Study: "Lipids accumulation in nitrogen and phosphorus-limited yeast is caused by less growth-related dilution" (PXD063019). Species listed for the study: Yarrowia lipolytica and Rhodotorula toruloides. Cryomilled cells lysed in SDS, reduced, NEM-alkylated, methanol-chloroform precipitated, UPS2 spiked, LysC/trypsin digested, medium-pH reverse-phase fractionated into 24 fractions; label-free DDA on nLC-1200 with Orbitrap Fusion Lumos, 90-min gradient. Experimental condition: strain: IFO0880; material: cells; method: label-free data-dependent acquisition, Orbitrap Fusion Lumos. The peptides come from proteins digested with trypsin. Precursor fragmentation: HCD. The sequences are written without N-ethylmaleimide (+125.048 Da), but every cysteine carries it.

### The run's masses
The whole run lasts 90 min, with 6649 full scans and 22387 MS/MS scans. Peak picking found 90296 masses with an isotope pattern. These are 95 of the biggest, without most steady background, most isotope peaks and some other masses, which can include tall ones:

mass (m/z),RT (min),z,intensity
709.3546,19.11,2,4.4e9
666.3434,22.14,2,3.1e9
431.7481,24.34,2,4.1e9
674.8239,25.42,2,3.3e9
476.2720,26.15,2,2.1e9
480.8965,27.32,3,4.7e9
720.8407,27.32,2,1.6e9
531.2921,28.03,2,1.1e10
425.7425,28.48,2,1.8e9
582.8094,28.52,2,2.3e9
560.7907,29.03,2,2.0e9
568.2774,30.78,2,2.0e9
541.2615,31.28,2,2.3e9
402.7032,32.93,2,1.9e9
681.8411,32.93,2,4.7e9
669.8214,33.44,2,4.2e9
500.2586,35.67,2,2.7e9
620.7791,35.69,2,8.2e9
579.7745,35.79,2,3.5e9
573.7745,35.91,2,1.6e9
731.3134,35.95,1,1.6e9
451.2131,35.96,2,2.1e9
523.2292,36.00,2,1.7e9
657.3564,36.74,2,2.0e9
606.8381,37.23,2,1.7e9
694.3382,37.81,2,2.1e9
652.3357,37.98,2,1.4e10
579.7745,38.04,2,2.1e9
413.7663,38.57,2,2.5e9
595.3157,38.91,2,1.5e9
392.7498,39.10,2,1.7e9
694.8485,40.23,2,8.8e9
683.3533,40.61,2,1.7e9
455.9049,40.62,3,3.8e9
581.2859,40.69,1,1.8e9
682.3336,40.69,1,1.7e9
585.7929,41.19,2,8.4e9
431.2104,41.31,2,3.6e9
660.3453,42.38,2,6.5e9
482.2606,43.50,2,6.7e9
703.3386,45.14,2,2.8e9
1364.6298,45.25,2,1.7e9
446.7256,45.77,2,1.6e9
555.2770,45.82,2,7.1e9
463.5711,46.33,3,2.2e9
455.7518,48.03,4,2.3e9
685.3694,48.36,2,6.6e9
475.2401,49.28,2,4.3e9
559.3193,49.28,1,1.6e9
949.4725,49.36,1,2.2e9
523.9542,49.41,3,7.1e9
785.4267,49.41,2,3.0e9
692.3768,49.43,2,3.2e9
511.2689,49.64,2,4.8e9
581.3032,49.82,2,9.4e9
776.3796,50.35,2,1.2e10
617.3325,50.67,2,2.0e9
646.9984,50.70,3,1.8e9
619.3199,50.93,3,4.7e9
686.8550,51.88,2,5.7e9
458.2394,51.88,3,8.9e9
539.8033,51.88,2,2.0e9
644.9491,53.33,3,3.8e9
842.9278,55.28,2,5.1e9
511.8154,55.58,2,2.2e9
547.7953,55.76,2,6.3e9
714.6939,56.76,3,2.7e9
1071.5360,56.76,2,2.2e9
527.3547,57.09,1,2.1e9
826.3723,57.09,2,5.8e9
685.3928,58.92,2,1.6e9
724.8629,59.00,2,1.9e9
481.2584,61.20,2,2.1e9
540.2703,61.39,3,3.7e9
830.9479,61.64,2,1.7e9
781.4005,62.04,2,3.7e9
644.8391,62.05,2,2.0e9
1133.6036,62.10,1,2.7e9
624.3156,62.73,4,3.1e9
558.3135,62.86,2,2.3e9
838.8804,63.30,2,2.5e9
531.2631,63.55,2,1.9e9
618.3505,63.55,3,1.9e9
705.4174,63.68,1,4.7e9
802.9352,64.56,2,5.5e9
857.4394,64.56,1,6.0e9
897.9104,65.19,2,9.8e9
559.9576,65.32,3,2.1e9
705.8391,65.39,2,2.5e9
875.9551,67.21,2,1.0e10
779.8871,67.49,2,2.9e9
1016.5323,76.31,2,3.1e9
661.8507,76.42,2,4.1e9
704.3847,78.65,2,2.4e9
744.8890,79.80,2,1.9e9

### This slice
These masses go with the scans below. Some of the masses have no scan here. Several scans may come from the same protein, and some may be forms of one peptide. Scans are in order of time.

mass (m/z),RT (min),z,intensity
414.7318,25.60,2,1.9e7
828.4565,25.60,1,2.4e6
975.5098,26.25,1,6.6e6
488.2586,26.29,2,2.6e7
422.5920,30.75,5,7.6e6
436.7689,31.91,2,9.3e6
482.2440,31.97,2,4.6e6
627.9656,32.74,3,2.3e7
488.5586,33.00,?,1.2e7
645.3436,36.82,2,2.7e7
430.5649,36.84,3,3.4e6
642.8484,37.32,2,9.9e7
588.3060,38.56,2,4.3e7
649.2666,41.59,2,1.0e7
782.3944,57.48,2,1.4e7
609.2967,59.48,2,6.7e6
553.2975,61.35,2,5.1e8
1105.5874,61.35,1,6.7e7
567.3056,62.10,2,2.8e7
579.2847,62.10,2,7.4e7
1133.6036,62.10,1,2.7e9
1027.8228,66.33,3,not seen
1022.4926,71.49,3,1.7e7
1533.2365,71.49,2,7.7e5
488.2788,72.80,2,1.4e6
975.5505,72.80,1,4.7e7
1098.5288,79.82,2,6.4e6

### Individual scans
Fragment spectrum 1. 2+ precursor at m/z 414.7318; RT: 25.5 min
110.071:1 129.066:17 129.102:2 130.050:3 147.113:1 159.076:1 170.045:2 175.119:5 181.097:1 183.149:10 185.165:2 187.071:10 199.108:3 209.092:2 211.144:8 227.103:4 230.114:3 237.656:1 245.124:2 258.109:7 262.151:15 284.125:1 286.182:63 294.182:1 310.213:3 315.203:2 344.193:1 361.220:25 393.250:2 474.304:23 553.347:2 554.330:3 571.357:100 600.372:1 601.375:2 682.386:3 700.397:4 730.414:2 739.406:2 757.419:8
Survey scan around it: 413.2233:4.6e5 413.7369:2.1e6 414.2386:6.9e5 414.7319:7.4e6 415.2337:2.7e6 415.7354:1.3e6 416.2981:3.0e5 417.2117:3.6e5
Plausible peptides: {"AGEPLVSR": "99%"}
From: Serine/threonine-protein phosphatase (FGENESH: predicted gene_1.603, A0A061AM61)
Identified fragments: y1 +R = 175.119; y2 +S = 262.151; y3 +V = 361.220; y4 +L = 474.304; y4++ = 237.656; y5 +P = 571.357; y5++ = 286.182; y6 +E = 700.397; y7 +G = 757.419; b2 +AG = 129.066; b3 +E = 258.109; y2-NH3 = 245.124; y3-NH3 = 344.193; y5-H2O = 553.347; y5-NH3 = 554.330; y6-H2O = 682.386; y7-H2O = 739.406; a3 = 230.114; int(GE-CO) = 159.076; int(PL-CO) = 183.149; int(GE) = 187.071; int(EP-CO) = 199.108; int(EP-H2O) = 209.092; int(PL) = 211.144; int(EP) = 227.103; int(GEP) = 284.125; int(PLV) = 310.213

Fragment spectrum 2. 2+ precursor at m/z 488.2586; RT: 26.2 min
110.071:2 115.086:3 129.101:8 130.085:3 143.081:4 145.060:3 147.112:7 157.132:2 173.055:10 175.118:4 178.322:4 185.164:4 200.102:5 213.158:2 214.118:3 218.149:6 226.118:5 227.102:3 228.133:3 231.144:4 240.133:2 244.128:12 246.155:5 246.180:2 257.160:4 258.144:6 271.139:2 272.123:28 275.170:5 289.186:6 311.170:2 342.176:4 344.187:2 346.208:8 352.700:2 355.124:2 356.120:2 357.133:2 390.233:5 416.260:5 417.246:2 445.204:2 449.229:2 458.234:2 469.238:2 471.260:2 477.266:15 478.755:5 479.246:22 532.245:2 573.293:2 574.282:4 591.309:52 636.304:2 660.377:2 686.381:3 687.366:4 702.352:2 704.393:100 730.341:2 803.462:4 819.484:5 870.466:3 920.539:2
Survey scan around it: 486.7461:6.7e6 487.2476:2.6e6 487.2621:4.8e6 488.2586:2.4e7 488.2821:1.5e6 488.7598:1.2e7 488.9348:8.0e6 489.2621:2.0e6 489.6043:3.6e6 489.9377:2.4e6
Plausible peptides: {"DGVLNSTAAK": "99%"}
From: BY PROTMAP: gi|472582588|gb|EMS20266.1| translocation protein SEC63 [Rhodosporidium toruloides NP11] gi|647399092|emb|CDR43531.1| RHTO0S08e02718g1_1 [Rhodosporidium toruloides] (FGENESH: predicted gene_5.366, A0A0K3CEI6)
Identified fragments: y1 +K = 147.112; y2 +A = 218.149; y3 +A = 289.186; y4 +T = 390.233; y5 +S = 477.266; y6 +N = 591.309; y7 +L = 704.393; y7++ = 352.700; y8 +V = 803.462; b2 +DG = 173.055; b3 +V = 272.123; y1-H2O = 129.101; y1-NH3 = 130.085; y6-H2O = 573.293; y6-NH3 = 574.282; y7-H2O = 686.381; y7-NH3 = 687.366; y7-NH3++ = 344.187; a2 = 145.060; a3 = 244.128; precursor-H2O++ = 479.246; int(AA-CO) = 115.086; int(AA) = 143.081; int(VL-CO) = 185.164; int(VL) = 213.158; int(LN) = 228.133

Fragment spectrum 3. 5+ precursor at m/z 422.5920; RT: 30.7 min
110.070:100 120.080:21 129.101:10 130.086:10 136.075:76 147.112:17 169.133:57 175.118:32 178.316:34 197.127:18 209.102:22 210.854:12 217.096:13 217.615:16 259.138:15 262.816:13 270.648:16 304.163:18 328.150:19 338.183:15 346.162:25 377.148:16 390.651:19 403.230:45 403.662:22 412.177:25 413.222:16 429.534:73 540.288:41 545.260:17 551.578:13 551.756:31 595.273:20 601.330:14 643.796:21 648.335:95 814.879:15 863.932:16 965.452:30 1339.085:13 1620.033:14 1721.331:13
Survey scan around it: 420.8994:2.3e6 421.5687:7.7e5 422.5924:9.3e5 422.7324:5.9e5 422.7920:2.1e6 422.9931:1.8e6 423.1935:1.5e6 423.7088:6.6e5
Plausible peptides: {"AHHAQYDPSHDFYHVER": "99%"}
From: BY PROTMAP: gi|472582238|gb|EMS19934.1| HD domain containing protein [Rhodosporidium toruloides NP11] gi|647399659|emb|CDR44557.1| RHTO0S09e06216g1_1 [Rhodosporidium toruloides] (FGENESH: predicted gene_11.87, A0A0K3CMN6)
Identified fragments: y1 +R = 175.118; y2 +E = 304.163; y3 +V = 403.230; y4 +H = 540.288; y4++ = 270.648; y7 +DFY = 965.452; y8++ +H = 551.756; y9++ +S = 595.273; y10++ +P = 643.796; y10+++ = 429.534; b2 +AH = 209.102; b3 +H = 346.162; b5 +AQ = 545.260; b7++ +YD = 412.177; b3-H2O = 328.150; b7-NH3++ = 403.662; H immonium = 110.070; F immonium = 120.080; Y immonium = 136.075

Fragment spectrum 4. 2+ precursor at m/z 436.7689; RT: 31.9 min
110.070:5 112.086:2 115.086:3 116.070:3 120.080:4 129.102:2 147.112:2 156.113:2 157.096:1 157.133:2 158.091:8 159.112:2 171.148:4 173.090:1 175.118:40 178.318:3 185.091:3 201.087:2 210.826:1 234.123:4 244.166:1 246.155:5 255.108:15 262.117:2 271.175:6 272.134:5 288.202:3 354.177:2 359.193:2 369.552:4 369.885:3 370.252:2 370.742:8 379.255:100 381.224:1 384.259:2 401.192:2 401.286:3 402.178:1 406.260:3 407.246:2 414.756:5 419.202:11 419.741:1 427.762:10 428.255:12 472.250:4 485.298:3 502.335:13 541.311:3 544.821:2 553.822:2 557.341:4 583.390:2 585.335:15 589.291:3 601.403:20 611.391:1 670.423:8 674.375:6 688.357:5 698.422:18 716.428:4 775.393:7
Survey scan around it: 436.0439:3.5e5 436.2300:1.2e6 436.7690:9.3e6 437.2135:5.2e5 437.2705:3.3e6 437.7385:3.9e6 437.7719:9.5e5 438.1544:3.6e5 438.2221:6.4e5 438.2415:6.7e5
Plausible peptides: {"DRVTILR": "95%"}
From: Serine/threonine-protein phosphatase (FGENESH: predicted gene_1.603, A0A061AM61)
Identified fragments: y1 +R = 175.118; y2 +L = 288.202; y3 +I = 401.286; y4 +T = 502.335; y5 +V = 601.403; y6++ +R = 379.255; b2 +DR = 272.134; b4 +VT = 472.250; b5 +I = 585.335; b6 +L = 698.422; y1-NH3 = 158.091; y2-NH3 = 271.175; y3-NH3 = 384.259; y5-H2O = 583.390; y6-H2O++ = 370.252; y6-NH3++ = 370.742; b2-NH3 = 255.108; b3-NH3 = 354.177; a5 = 557.341; a6 = 670.423; precursor-H2O++ = 427.762; precursor-NH3++ = 428.255; R-NH3 immonium = 112.086

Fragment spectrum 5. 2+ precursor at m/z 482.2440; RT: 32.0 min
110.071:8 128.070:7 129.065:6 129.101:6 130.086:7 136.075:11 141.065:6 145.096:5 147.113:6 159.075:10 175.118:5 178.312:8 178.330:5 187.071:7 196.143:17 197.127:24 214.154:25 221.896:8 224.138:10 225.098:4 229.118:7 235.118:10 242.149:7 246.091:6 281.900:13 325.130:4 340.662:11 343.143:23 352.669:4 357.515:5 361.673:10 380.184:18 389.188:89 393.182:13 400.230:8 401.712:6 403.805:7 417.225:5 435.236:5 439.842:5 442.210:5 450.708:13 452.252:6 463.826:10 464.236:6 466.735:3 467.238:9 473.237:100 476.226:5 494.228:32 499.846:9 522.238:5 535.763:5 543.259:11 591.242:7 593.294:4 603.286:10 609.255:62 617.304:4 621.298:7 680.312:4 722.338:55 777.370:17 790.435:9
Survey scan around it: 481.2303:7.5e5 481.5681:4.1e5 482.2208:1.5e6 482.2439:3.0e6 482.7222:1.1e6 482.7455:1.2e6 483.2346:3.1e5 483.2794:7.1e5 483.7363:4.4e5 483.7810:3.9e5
Plausible peptides: {"QLTEMDVK": "80%"}
From: Serine/threonine-protein phosphatase (FGENESH: predicted gene_1.603, A0A061AM61), if the peptide is right
Identified fragments: y1 +K = 147.113; y6 = 722.338; y6++ = 361.673; b2 +QL = 242.149; b5 +TEM = 603.286; y1-H2O = 129.101; y1-NH3 = 130.086; y6-H2O++ = 352.669; b2-H2O = 224.138; a2 = 214.154; precursor-H2O++ = 473.237

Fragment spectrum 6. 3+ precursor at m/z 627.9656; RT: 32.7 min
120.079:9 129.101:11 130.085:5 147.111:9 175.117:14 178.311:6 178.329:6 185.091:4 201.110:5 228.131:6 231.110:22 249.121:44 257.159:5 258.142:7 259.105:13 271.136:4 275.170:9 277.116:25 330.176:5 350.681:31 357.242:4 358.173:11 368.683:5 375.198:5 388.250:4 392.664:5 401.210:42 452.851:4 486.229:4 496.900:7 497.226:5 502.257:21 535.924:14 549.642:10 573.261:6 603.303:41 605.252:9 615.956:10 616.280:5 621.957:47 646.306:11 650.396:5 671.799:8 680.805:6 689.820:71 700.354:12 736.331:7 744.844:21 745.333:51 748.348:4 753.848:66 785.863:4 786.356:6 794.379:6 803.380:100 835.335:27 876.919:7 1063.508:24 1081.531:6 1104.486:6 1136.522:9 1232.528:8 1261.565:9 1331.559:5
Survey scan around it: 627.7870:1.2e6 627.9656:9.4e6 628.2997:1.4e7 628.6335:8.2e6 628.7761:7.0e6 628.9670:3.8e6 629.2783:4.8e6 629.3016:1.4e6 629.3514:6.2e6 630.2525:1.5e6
Plausible peptides: not identified

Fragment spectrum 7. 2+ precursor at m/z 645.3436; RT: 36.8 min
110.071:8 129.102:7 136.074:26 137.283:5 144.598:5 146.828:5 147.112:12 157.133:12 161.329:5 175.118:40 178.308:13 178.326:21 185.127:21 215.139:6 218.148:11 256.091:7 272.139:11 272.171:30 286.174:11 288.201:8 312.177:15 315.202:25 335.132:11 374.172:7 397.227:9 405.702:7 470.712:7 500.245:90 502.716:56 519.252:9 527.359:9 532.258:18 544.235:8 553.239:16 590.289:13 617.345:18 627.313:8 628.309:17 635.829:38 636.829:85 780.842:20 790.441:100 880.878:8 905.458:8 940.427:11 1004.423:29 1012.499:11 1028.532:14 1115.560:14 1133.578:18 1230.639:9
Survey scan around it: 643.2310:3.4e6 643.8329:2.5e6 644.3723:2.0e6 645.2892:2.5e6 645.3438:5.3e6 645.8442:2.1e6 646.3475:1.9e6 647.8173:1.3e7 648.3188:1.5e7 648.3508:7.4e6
Plausible peptides: {"RDIDGALSTVSR": "99%"}
From: Superkiller protein 3 (AAT19DRAFT_10385, A0A2T0A0J2)
Identified fragments: y1 +R = 175.118; y8 = 790.441; y9 +D = 905.458; y11 +DI = 1133.578; b2 +RD = 272.139; b4 +ID = 500.245; b6 +GA = 628.309; b10 = 1028.532; b11 +S = 1115.560; b8-H2O++ = 405.702; precursor-NH3++ = 636.829; int(AL-CO) = 157.133; int(AL) = 185.127

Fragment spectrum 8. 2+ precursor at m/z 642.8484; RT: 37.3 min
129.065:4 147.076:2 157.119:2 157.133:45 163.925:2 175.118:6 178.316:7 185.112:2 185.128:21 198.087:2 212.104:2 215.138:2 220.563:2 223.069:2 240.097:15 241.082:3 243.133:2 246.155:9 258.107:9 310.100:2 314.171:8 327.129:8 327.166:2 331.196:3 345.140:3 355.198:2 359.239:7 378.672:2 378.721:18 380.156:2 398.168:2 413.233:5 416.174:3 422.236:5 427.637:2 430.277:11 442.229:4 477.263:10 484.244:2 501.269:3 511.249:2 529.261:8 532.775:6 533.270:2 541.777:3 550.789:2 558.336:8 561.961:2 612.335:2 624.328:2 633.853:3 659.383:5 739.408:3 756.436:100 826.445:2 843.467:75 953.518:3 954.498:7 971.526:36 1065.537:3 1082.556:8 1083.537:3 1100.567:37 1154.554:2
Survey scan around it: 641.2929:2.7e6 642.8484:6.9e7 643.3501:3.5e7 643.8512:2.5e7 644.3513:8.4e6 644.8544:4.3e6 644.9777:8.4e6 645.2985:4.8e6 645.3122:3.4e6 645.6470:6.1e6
Plausible peptides: {"AIEQSPTQALAR": "99%"}
From: Superkiller protein 3 (AAT19DRAFT_10385, A0A2T0A0J2)
Identified fragments: y1 +R = 175.118; y2 +A = 246.155; y3 +L = 359.239; y4 +A = 430.277; y5 +Q = 558.336; y6 +T = 659.383; y7 +P = 756.436; y7++ = 378.721; y8 +S = 843.467; y8++ = 422.236; y9 +Q = 971.526; y10 +E = 1100.567; y10++ = 550.789; b2 +AI = 185.128; b3 +E = 314.171; b4 +Q = 442.229; b5 +S = 529.261; y7-NH3 = 739.408; y8-NH3 = 826.445; y8-H2O++ = 413.233; y9-H2O = 953.518; y9-NH3 = 954.498; y9-H2O++ = 477.263; y10-H2O = 1082.556; y10-NH3 = 1083.537; y10-H2O++ = 541.777; b5-H2O = 511.249; a2 = 157.133; a5 = 501.269; int(IE-CO) = 215.138; int(EQ-H2O) = 240.097; int(IE) = 243.133; int(EQ) = 258.107; int(EQS-H2O) = 327.129; int(PTQ) = 327.166; int(EQS) = 345.140

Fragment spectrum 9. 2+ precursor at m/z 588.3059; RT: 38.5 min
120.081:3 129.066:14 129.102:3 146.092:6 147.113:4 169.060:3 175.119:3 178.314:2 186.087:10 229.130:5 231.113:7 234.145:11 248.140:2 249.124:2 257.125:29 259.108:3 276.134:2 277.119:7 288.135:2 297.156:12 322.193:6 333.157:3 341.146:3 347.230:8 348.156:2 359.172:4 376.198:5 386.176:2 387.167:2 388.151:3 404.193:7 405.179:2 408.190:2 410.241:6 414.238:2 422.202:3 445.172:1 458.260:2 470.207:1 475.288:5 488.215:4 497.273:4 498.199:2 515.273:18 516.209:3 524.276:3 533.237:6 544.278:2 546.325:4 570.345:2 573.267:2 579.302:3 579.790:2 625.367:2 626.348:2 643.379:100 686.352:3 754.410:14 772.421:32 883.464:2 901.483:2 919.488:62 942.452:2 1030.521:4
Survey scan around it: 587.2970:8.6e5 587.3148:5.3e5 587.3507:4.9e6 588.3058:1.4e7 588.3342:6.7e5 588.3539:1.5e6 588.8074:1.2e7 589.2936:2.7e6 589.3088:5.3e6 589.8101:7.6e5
Plausible peptides: {"AGQFEPAQLSK": "99%"}
From: Glycoside hydrolase family 15 protein (Rt10032_c03g1531, A0A511KDN3)
Identified fragments: y1 +K = 147.113; y2 +S = 234.145; y3 +L = 347.230; y4 +Q = 475.288; y5 +A = 546.325; y6 +P = 643.379; y6++ = 322.193; y7 +E = 772.421; y8 +F = 919.488; y9++ +Q = 524.276; b2 +AG = 129.066; b3 +Q = 257.125; b4 +F = 404.193; b5 +E = 533.237; y1-H2O = 129.102; y4-NH3 = 458.260; y6-H2O = 625.367; y6-NH3 = 626.348; y7-H2O = 754.410; y8-H2O = 901.483; y9-NH3 = 1030.521; y9-H2O++ = 515.273; y10-NH3++ = 544.278; b4-NH3 = 387.167; b5-NH3 = 516.209; a3 = 229.130; a4 = 376.198; precursor-H2O++ = 579.302; precursor-NH3++ = 579.790; int(GQ) = 186.087; int(QF-CO) = 248.140; int(FE-CO) = 249.124; int(FE-H2O) = 259.108; int(QF) = 276.134; int(FE) = 277.119; int(PAQ) = 297.156; int(GQF) = 333.157; int(QFE) = 405.179; int(PAQL) = 410.241; int(PAQLS) = 497.273; F immonium = 120.081

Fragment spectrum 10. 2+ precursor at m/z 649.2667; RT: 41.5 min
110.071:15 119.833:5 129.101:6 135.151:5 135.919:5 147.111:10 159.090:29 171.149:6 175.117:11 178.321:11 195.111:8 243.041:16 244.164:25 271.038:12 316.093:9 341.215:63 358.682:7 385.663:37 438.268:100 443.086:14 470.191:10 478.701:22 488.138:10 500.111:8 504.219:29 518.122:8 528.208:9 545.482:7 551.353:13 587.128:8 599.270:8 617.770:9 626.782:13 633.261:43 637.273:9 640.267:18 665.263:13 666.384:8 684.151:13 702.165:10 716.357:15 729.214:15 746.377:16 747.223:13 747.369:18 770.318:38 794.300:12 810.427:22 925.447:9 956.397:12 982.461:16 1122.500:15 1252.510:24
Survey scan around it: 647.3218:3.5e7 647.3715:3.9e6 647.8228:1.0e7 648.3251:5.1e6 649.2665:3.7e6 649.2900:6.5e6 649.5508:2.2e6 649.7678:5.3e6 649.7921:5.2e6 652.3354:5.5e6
Plausible peptides: {"(pyro)-QTEWHETCR": "99%"}
From: BY PROTMAP: gi|472582238|gb|EMS19934.1| HD domain containing protein [Rhodosporidium toruloides NP11] gi|647399659|emb|CDR44557.1| RHTO0S09e06216g1_1 [Rhodosporidium toruloides] (FGENESH: predicted gene_11.87, A0A0K3CMN6)
Identified fragments: y1 +R = 175.117; y3 +TC = 504.219; y4 +E = 633.261; y5 +H = 770.318; y5++ = 385.663; y6 +W = 956.397; y6++ = 478.701; b4 = 528.208; b5 +H = 665.263; b6 +E = 794.300; y6-NH3++ = 470.191; H immonium = 110.071; W immonium = 159.090
Probable co-eluting peptide: CSGDGSDLPPPK, charge 2, m/z 649.29; its peaks: y1 = 147.111; y2 = 244.164; b2 = 316.093; y3 = 341.215; y4 = 438.268; b4 = 488.138; y5 = 551.353; b7 = 747.223; y8 = 810.427

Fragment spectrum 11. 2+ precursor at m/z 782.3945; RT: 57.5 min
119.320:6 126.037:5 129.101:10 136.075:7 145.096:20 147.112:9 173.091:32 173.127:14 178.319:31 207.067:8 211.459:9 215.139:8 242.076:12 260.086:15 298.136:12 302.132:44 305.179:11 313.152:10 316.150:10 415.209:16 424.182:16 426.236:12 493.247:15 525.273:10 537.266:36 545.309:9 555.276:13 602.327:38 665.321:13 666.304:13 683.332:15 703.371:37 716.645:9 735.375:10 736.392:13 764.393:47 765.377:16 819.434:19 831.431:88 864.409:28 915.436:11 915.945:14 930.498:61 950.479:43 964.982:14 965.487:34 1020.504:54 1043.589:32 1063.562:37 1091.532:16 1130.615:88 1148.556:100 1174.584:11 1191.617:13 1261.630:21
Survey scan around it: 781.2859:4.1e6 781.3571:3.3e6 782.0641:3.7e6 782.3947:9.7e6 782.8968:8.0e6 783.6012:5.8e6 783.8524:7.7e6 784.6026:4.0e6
Plausible peptides: {"DGSLQIMYTIHGTK": "90%"}
From: Glycoside hydrolase family 15 protein (Rt10032_c03g1531, A0A511KDN3)
Identified fragments: y1 +K = 147.112; y3 +GT = 305.179; y7 = 819.434; y8 +M = 950.479; y9 +I = 1063.562; y10 +Q = 1191.617; b3 +DGS = 260.086; y1-H2O = 129.101; y10-NH3 = 1174.584; b3-H2O = 242.076; Y immonium = 136.075
Probable co-eluting peptide: TAEIGAGVELEGMSAK, charge 2, m/z 781.89; its peaks: b2 = 173.091; b3 = 302.132; y8 = 864.409; y10 = 1020.504; y11 = 1091.532; y12 = 1148.556

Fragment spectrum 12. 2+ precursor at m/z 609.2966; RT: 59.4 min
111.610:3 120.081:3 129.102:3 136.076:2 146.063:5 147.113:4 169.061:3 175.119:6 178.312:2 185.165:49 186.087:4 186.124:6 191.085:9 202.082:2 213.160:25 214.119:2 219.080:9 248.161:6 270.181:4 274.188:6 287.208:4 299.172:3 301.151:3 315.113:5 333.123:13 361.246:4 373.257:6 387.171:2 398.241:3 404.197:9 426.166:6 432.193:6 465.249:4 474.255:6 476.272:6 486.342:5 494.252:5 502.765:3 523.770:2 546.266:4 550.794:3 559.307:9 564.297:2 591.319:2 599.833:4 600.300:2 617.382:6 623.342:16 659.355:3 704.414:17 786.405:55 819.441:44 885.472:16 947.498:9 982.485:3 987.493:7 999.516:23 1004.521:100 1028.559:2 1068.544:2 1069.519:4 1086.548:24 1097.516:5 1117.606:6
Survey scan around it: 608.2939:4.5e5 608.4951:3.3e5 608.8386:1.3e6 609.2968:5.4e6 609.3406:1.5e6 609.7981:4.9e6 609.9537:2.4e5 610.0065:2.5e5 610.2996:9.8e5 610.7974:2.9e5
Plausible peptides: {"MSNVYFDITK": "99%"}
From: Peptidyl-prolyl cis-trans isomerase (Rt10032_c02g0744, A0A511K8Q7)
Identified fragments: y1 +K = 147.113; y2 +T = 248.161; y3 +I = 361.246; y4 +D = 476.272; y5 +F = 623.342; y6 +Y = 786.405; y7 +V = 885.472; y8 +N = 999.516; y9 +S = 1086.548; b2 +MS = 219.080; b3 +N = 333.123; b4 +V = 432.193; y1-H2O = 129.102; y8-NH3 = 982.485; y9-H2O = 1068.544; y9-NH3 = 1069.519; b3-H2O = 315.113; a2 = 191.085; a4 = 404.197; int(SNV) = 301.151; int(YFD) = 426.166; F immonium = 120.081; Y immonium = 136.076
Probable co-eluting peptide: VLGQDSMLVVR, charge 2, m/z 608.84; its peaks: y1 = 175.119; b2 = 213.160; b3 = 270.181; y2 = 274.188; y3 = 373.257; b4 = 398.241; y4 = 486.342; b6 = 600.300; y5 = 617.382; y6 = 704.414; y7 = 819.441; y8 = 947.498; y9 = 1004.521; y10 = 1117.606

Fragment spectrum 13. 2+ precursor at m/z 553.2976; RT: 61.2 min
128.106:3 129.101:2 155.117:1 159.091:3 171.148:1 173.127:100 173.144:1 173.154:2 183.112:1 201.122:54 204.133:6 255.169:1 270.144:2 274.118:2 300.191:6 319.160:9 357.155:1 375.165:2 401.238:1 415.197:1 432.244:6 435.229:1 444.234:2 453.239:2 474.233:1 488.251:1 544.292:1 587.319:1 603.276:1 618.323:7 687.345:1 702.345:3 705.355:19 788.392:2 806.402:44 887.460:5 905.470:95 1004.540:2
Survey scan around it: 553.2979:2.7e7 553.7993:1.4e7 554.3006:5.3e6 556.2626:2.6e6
Plausible peptides: {"TVVTSWLDGK": "99%"}
From: Peptidyl-prolyl cis-trans isomerase (Rt10032_c02g0744, A0A511K8Q7)
Identified fragments: y2 +GK = 204.133; y3 +D = 319.160; y4 +L = 432.244; y5 +W = 618.323; y6 +S = 705.355; y7 +T = 806.402; y8 +V = 905.470; y8++ = 453.239; y9 +V = 1004.540; b2 +TV = 201.122; b3 +V = 300.191; b4 +T = 401.238; y1-H2O = 129.101; y6-H2O = 687.345; y7-H2O = 788.392; y8-H2O = 887.460; y8-H2O++ = 444.234; b2-H2O = 183.112; a2 = 173.127; precursor-H2O++ = 544.292; int(SW) = 274.118; int(TSW-H2O) = 357.155; int(TSW) = 375.165; int(WLD) = 415.197; int(VTSW) = 474.233; int(TSWL) = 488.251; W immonium = 159.091

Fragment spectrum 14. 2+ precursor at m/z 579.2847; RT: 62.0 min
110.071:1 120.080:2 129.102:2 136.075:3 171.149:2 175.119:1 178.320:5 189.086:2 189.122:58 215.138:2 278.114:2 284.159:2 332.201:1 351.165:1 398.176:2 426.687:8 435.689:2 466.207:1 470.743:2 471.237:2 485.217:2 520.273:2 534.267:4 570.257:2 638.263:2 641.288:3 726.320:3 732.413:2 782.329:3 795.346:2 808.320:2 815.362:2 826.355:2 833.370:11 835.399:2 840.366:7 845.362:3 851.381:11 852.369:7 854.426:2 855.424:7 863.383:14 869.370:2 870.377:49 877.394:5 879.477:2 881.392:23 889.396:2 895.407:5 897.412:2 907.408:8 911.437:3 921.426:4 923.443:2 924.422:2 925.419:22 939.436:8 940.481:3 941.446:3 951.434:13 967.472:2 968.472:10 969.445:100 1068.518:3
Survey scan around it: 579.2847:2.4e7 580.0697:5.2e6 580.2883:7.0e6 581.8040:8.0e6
Plausible peptides: {"STITIADSGVVA with an aluminium ion in place of three protons (+23.958 Da); the site is not settled": "40%"}
From: Peptidyl-prolyl cis-trans isomerase (Rt10032_c02g0744, A0A511K8Q7), if the peptide is right
Identified fragments: y2 +VA = 189.122; b2 +ST = 189.086; b7 = 726.320; b9 +SG = 870.377; b10 +V = 969.445; b11 +V = 1068.518; b3-H2O = 284.159; b8-H2O = 795.346; b9-H2O = 852.369; b10-H2O = 951.434; a10 = 941.446; int(TI) = 215.138

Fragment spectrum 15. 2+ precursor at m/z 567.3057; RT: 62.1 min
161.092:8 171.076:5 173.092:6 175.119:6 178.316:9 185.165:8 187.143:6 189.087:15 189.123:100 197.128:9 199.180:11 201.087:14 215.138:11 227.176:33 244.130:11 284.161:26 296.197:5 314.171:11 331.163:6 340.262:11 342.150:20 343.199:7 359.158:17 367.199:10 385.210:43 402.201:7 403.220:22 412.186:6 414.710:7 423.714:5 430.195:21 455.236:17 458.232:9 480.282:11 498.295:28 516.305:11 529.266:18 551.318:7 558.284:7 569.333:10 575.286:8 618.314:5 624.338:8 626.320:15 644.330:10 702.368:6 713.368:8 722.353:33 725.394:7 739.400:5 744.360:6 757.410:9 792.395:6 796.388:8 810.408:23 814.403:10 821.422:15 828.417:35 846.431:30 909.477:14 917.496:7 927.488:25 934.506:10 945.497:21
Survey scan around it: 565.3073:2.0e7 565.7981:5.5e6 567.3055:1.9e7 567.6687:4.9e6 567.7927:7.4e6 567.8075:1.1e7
Plausible peptides: {"STITIADSGVVA": "99%"}
From: Peptidyl-prolyl cis-trans isomerase (Rt10032_c02g0744, A0A511K8Q7)
Identified fragments: y2 +VA = 189.123; y7 = 618.314; b2 +ST = 189.087; b4 +IT = 403.220; b5 +I = 516.305; b7 +AD = 702.368; b9 +SG = 846.431; b10 +V = 945.497; y6-H2O = 529.266; b2-H2O = 171.076; b3-H2O = 284.161; b4-H2O = 385.210; b5-H2O = 498.295; b6-H2O = 569.333; b9-H2O = 828.417; b10-H2O = 927.488; a2 = 161.092; a10 = 917.496; int(TI-CO) = 187.143; int(TI-H2O) = 197.128; int(TI) = 215.138; int(SGV) = 244.130; int(SGVV) = 343.199; int(DSGV) = 359.158
Probable co-eluting peptide: AELVFDVDAR, charge 2, m/z 567.79; its peaks: y1 = 175.119; b2 = 201.087; b3 = 314.171; y6 = 722.353; y7 = 821.422; y8 = 934.506

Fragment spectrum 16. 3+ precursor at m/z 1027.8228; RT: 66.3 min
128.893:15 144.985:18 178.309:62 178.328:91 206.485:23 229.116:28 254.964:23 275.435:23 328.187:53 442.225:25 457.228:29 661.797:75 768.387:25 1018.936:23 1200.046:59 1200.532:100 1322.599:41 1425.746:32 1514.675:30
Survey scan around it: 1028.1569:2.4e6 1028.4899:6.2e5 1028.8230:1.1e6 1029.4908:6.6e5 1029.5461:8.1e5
Plausible peptides: {"LDVIELPEPTHVDETAPAAEM(ox)GGATSAESK": "60%"}
From: Proteophosphoglycan ppg4 (FGENESH: predicted gene_1.740, A0A0K3C5E0), if the peptide is right
Identified fragments: y14 = 1322.599; y14++ = 661.797; y24++ = 1200.046; b2 +LD = 229.116; b3 +V = 328.187; int(DVIE) = 457.228

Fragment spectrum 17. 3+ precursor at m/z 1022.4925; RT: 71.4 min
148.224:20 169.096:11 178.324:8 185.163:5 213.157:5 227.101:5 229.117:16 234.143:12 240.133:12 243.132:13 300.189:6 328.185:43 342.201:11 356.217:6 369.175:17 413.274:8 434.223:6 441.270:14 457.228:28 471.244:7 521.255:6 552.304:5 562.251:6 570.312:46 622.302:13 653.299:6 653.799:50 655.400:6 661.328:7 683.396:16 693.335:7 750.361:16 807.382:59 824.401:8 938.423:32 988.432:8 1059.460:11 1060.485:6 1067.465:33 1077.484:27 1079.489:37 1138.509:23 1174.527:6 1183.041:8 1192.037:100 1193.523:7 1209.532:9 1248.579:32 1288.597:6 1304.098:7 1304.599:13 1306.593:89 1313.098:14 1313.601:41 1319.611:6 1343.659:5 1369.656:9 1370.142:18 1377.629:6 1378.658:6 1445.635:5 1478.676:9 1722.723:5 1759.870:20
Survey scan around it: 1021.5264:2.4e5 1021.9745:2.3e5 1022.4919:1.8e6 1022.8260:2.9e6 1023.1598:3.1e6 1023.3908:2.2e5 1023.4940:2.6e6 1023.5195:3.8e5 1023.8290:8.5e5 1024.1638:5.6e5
Plausible peptides: {"LDVIELPEPTHVDETAPAAEMGGATSAESK": "99%"}
From: Proteophosphoglycan ppg4 (FGENESH: predicted gene_1.740, A0A0K3C5E0)
Identified fragments: y2 +SK = 234.143; y4 +AE = 434.223; y5 +S = 521.255; y6 +T = 622.302; y7 +A = 693.335; y8 +G = 750.361; y9 +G = 807.382; y10 +M = 938.423; y11 +E = 1067.465; y12 +A = 1138.509; y13 +A = 1209.532; y14 +P = 1306.593; y14++ = 653.799; y15 +A = 1377.629; y16 +T = 1478.676; y24++ = 1192.037; y25++ +L = 1248.579; y26++ +E = 1313.098; b2 +LD = 229.117; b3 +V = 328.185; b4 +I = 441.270; b5 +E = 570.312; b6 +L = 683.396; b16 = 1759.870; y24-H2O++ = 1183.041; y26-H2O++ = 1304.098; b5-H2O = 552.304; a3 = 300.189; a4 = 413.274; a6 = 655.400; int(AP) = 169.096; int(VI-CO) = 185.163; int(VI) = 213.157; int(PE) = 227.101; int(APA) = 240.133; int(IE) = 243.132; int(VIE) = 342.201; int(IEL) = 356.217; int(PAAE) = 369.175; int(DVIE) = 457.228; int(PEPTHV) = 661.328; y26-H2O++ iso1 = 1304.599; y26++ iso1 = 1313.601

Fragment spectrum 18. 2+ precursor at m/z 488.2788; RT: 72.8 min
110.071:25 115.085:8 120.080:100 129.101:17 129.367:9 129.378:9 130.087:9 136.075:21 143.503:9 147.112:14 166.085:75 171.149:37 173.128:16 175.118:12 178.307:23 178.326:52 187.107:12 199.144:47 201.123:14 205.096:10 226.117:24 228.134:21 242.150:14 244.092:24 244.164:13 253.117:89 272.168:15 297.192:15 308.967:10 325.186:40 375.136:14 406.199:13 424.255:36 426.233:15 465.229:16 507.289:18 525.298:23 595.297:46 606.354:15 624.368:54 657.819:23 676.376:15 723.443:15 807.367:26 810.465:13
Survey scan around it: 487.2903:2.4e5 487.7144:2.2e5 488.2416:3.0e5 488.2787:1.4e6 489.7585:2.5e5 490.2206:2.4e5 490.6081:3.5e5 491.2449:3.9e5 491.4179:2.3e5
Plausible peptides: {"VVTPGAVVSF": "99%"}
From: BY PROTMAP: gi|472582588|gb|EMS20266.1| translocation protein SEC63 [Rhodosporidium toruloides NP11] gi|647399092|emb|CDR43531.1| RHTO0S08e02718g1_1 [Rhodosporidium toruloides] (FGENESH: predicted gene_5.366, A0A0K3CEI6)
Identified fragments: y1 +F = 166.085; y2 +S = 253.117; y7 = 676.376; b2 +VV = 199.144; b6 = 525.298; b7 +V = 624.368; b8 +V = 723.443; b9 +S = 810.465; b6-H2O = 507.289; b7-H2O = 606.354; a2 = 171.149; int(VT-CO) = 173.128; int(VS) = 187.107; int(VT) = 201.123; int(PGA) = 226.117; int(GAV) = 228.134; int(PGAV) = 325.186; int(PGAVV) = 424.255; F immonium = 120.080

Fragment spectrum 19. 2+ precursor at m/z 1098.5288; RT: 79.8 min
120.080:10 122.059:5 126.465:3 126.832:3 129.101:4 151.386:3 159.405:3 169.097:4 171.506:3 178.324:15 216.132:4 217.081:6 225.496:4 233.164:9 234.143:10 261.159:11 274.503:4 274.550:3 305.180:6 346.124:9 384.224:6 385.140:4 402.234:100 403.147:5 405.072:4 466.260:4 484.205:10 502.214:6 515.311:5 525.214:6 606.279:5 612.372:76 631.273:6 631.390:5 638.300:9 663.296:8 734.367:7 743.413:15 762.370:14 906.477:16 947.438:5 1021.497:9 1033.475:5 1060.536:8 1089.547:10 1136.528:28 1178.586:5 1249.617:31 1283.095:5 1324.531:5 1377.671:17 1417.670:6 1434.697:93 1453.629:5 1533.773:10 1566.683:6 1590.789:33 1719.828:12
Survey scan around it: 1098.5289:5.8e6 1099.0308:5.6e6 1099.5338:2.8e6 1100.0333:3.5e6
Plausible peptides: {"FLSEEGVGQIDDYMPLPASK": "99%"}
From: Glycoside hydrolase family 15 protein (Rt10032_c03g1531, A0A511KDN3)
Identified fragments: y2 +SK = 234.143; y3 +A = 305.180; y4 +P = 402.234; y5 +L = 515.311; y6 +P = 612.372; y7 +M = 743.413; y8 +Y = 906.477; y9 +D = 1021.497; y10 +D = 1136.528; y11 +I = 1249.617; y12 +Q = 1377.671; y13 +G = 1434.697; y14 +V = 1533.773; y15 +G = 1590.789; y16 +E = 1719.828; b2 +FL = 261.159; b5 +SEE = 606.279; b6 +G = 663.296; b7 +V = 762.370; b9 +GQ = 947.438; b10 +I = 1060.536; b13 +DDY = 1453.629; y1-H2O = 129.101; y2-H2O = 216.132; y4-H2O = 384.224; y13-NH3 = 1417.670; b14-H2O = 1566.683; a2 = 233.164; int(PA) = 169.097; int(SE) = 217.081; int(SEE) = 346.124; int(SEEG) = 403.147; F immonium = 120.080

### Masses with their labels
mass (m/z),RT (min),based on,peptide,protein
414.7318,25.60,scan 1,AGEPLVSR,Serine/threonine-protein phosphatase (A0A061AM61)
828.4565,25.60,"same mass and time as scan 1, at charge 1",AGEPLVSR,Serine/threonine-protein phosphatase (A0A061AM61)
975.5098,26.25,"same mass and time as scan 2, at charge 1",DGVLNSTAAK,BY PROTMAP: gi|472582588|gb|EMS20266.1| translocation protein SEC63 [Rhodosporidium toruloides NP11] gi|647399092|emb|CDR43531.1| RHTO0S08e02718g1_1 [Rhodosporidium toruloides] (A0A0K3CEI6)
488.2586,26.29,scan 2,DGVLNSTAAK,BY PROTMAP: gi|472582588|gb|EMS20266.1| translocation protein SEC63 [Rhodosporidium toruloides NP11] gi|647399092|emb|CDR43531.1| RHTO0S08e02718g1_1 [Rhodosporidium toruloides] (A0A0K3CEI6)
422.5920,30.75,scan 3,AHHAQYDPSHDFYHVER,BY PROTMAP: gi|472582238|gb|EMS19934.1| HD domain containing protein [Rhodosporidium toruloides NP11] gi|647399659|emb|CDR44557.1| RHTO0S09e06216g1_1 [Rhodosporidium toruloides] (A0A0K3CMN6)
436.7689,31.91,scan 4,DRVTILR,Serine/threonine-protein phosphatase (A0A061AM61)
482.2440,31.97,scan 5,QLTEMDVK (uncertain),"Serine/threonine-protein phosphatase (A0A061AM61), if the peptide is right"
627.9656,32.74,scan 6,unknown,-
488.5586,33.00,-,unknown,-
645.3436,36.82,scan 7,RDIDGALSTVSR,Superkiller protein 3 (A0A2T0A0J2)
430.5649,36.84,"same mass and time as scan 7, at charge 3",RDIDGALSTVSR,Superkiller protein 3 (A0A2T0A0J2)
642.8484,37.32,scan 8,AIEQSPTQALAR,Superkiller protein 3 (A0A2T0A0J2)
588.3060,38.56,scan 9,AGQFEPAQLSK,Glycoside hydrolase family 15 protein (A0A511KDN3)
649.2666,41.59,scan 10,(pyro)-QTEWHETCR,BY PROTMAP: gi|472582238|gb|EMS19934.1| HD domain containing protein [Rhodosporidium toruloides NP11] gi|647399659|emb|CDR44557.1| RHTO0S09e06216g1_1 [Rhodosporidium toruloides] (A0A0K3CMN6)
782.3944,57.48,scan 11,DGSLQIMYTIHGTK,Glycoside hydrolase family 15 protein (A0A511KDN3)
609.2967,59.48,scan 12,MSNVYFDITK,Peptidyl-prolyl cis-trans isomerase (A0A511K8Q7)
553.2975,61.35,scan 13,TVVTSWLDGK,Peptidyl-prolyl cis-trans isomerase (A0A511K8Q7)
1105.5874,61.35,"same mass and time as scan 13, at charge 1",TVVTSWLDGK,Peptidyl-prolyl cis-trans isomerase (A0A511K8Q7)
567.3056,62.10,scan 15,STITIADSGVVA,Peptidyl-prolyl cis-trans isomerase (A0A511K8Q7)
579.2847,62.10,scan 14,STITIADSGVVA + an aluminium ion in place of three protons (+23.958 Da) (site open) (only a guess),"Peptidyl-prolyl cis-trans isomerase (A0A511K8Q7), if the peptide is right"
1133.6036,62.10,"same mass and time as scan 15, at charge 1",STITIADSGVVA,Peptidyl-prolyl cis-trans isomerase (A0A511K8Q7)
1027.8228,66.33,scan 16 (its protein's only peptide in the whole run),LDVIELPEPTHVDETAPAAEM(ox)GGATSAESK (uncertain),"Proteophosphoglycan ppg4 (A0A0K3C5E0), if the peptide is right (rests on one peptide)"
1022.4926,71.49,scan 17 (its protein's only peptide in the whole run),LDVIELPEPTHVDETAPAAEMGGATSAESK,Proteophosphoglycan ppg4 (A0A0K3C5E0) (rests on one peptide)
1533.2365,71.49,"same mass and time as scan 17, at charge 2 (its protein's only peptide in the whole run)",LDVIELPEPTHVDETAPAAEMGGATSAESK,Proteophosphoglycan ppg4 (A0A0K3C5E0) (rests on one peptide)
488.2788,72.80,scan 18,VVTPGAVVSF,BY PROTMAP: gi|472582588|gb|EMS20266.1| translocation protein SEC63 [Rhodosporidium toruloides NP11] gi|647399092|emb|CDR43531.1| RHTO0S08e02718g1_1 [Rhodosporidium toruloides] (A0A0K3CEI6)
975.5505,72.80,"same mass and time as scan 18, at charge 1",VVTPGAVVSF,BY PROTMAP: gi|472582588|gb|EMS20266.1| translocation protein SEC63 [Rhodosporidium toruloides NP11] gi|647399092|emb|CDR43531.1| RHTO0S08e02718g1_1 [Rhodosporidium toruloides] (A0A0K3CEI6)
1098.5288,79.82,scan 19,FLSEEGVGQIDDYMPLPASK,Glycoside hydrolase family 15 protein (A0A511KDN3)

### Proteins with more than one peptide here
- Scans 1 and 4: 2 peptides of Serine/threonine-protein phosphatase (FGENESH: predicted gene_1.603, A0A061AM61). These scans cover residues 106-112 and 292-299 of its 306 residues. Scan 5 may belong here too.
- Scans 2 and 18: 2 peptides of BY PROTMAP: gi|472582588|gb|EMS20266.1| translocation protein SEC63 [Rhodosporidium toruloides NP11] gi|647399092|emb|CDR43531.1| RHTO0S08e02718g1_1 [Rhodosporidium toruloides] (FGENESH: predicted gene_5.366, A0A0K3CEI6). These scans cover residues 226-235 and 452-461 of its 667 residues.
- Scans 3 and 10: 2 peptides of BY PROTMAP: gi|472582238|gb|EMS19934.1| HD domain containing protein [Rhodosporidium toruloides NP11] gi|647399659|emb|CDR44557.1| RHTO0S09e06216g1_1 [Rhodosporidium toruloides] (FGENESH: predicted gene_11.87, A0A0K3CMN6). These scans cover residues 23-39 and 128-136 of its 256 residues.
- Scans 7 and 8: 2 peptides of Superkiller protein 3 (AAT19DRAFT_10385, A0A2T0A0J2). These scans cover residues 89-100 and 1444-1455 of its 1571 residues.
- Scans 9, 11 and 19: 3 peptides of Glycoside hydrolase family 15 protein (Rt10032_c03g1531, A0A511KDN3). These scans cover residues 92-111, 378-391 and 618-628 of its 793 residues.
- Scans 12, 13 and 15: 3 peptides of Peptidyl-prolyl cis-trans isomerase (Rt10032_c02g0744, A0A511K8Q7). These scans cover residues 15-24, 128-137 and 166-177 of its 177 residues. Scan 14 may belong here too.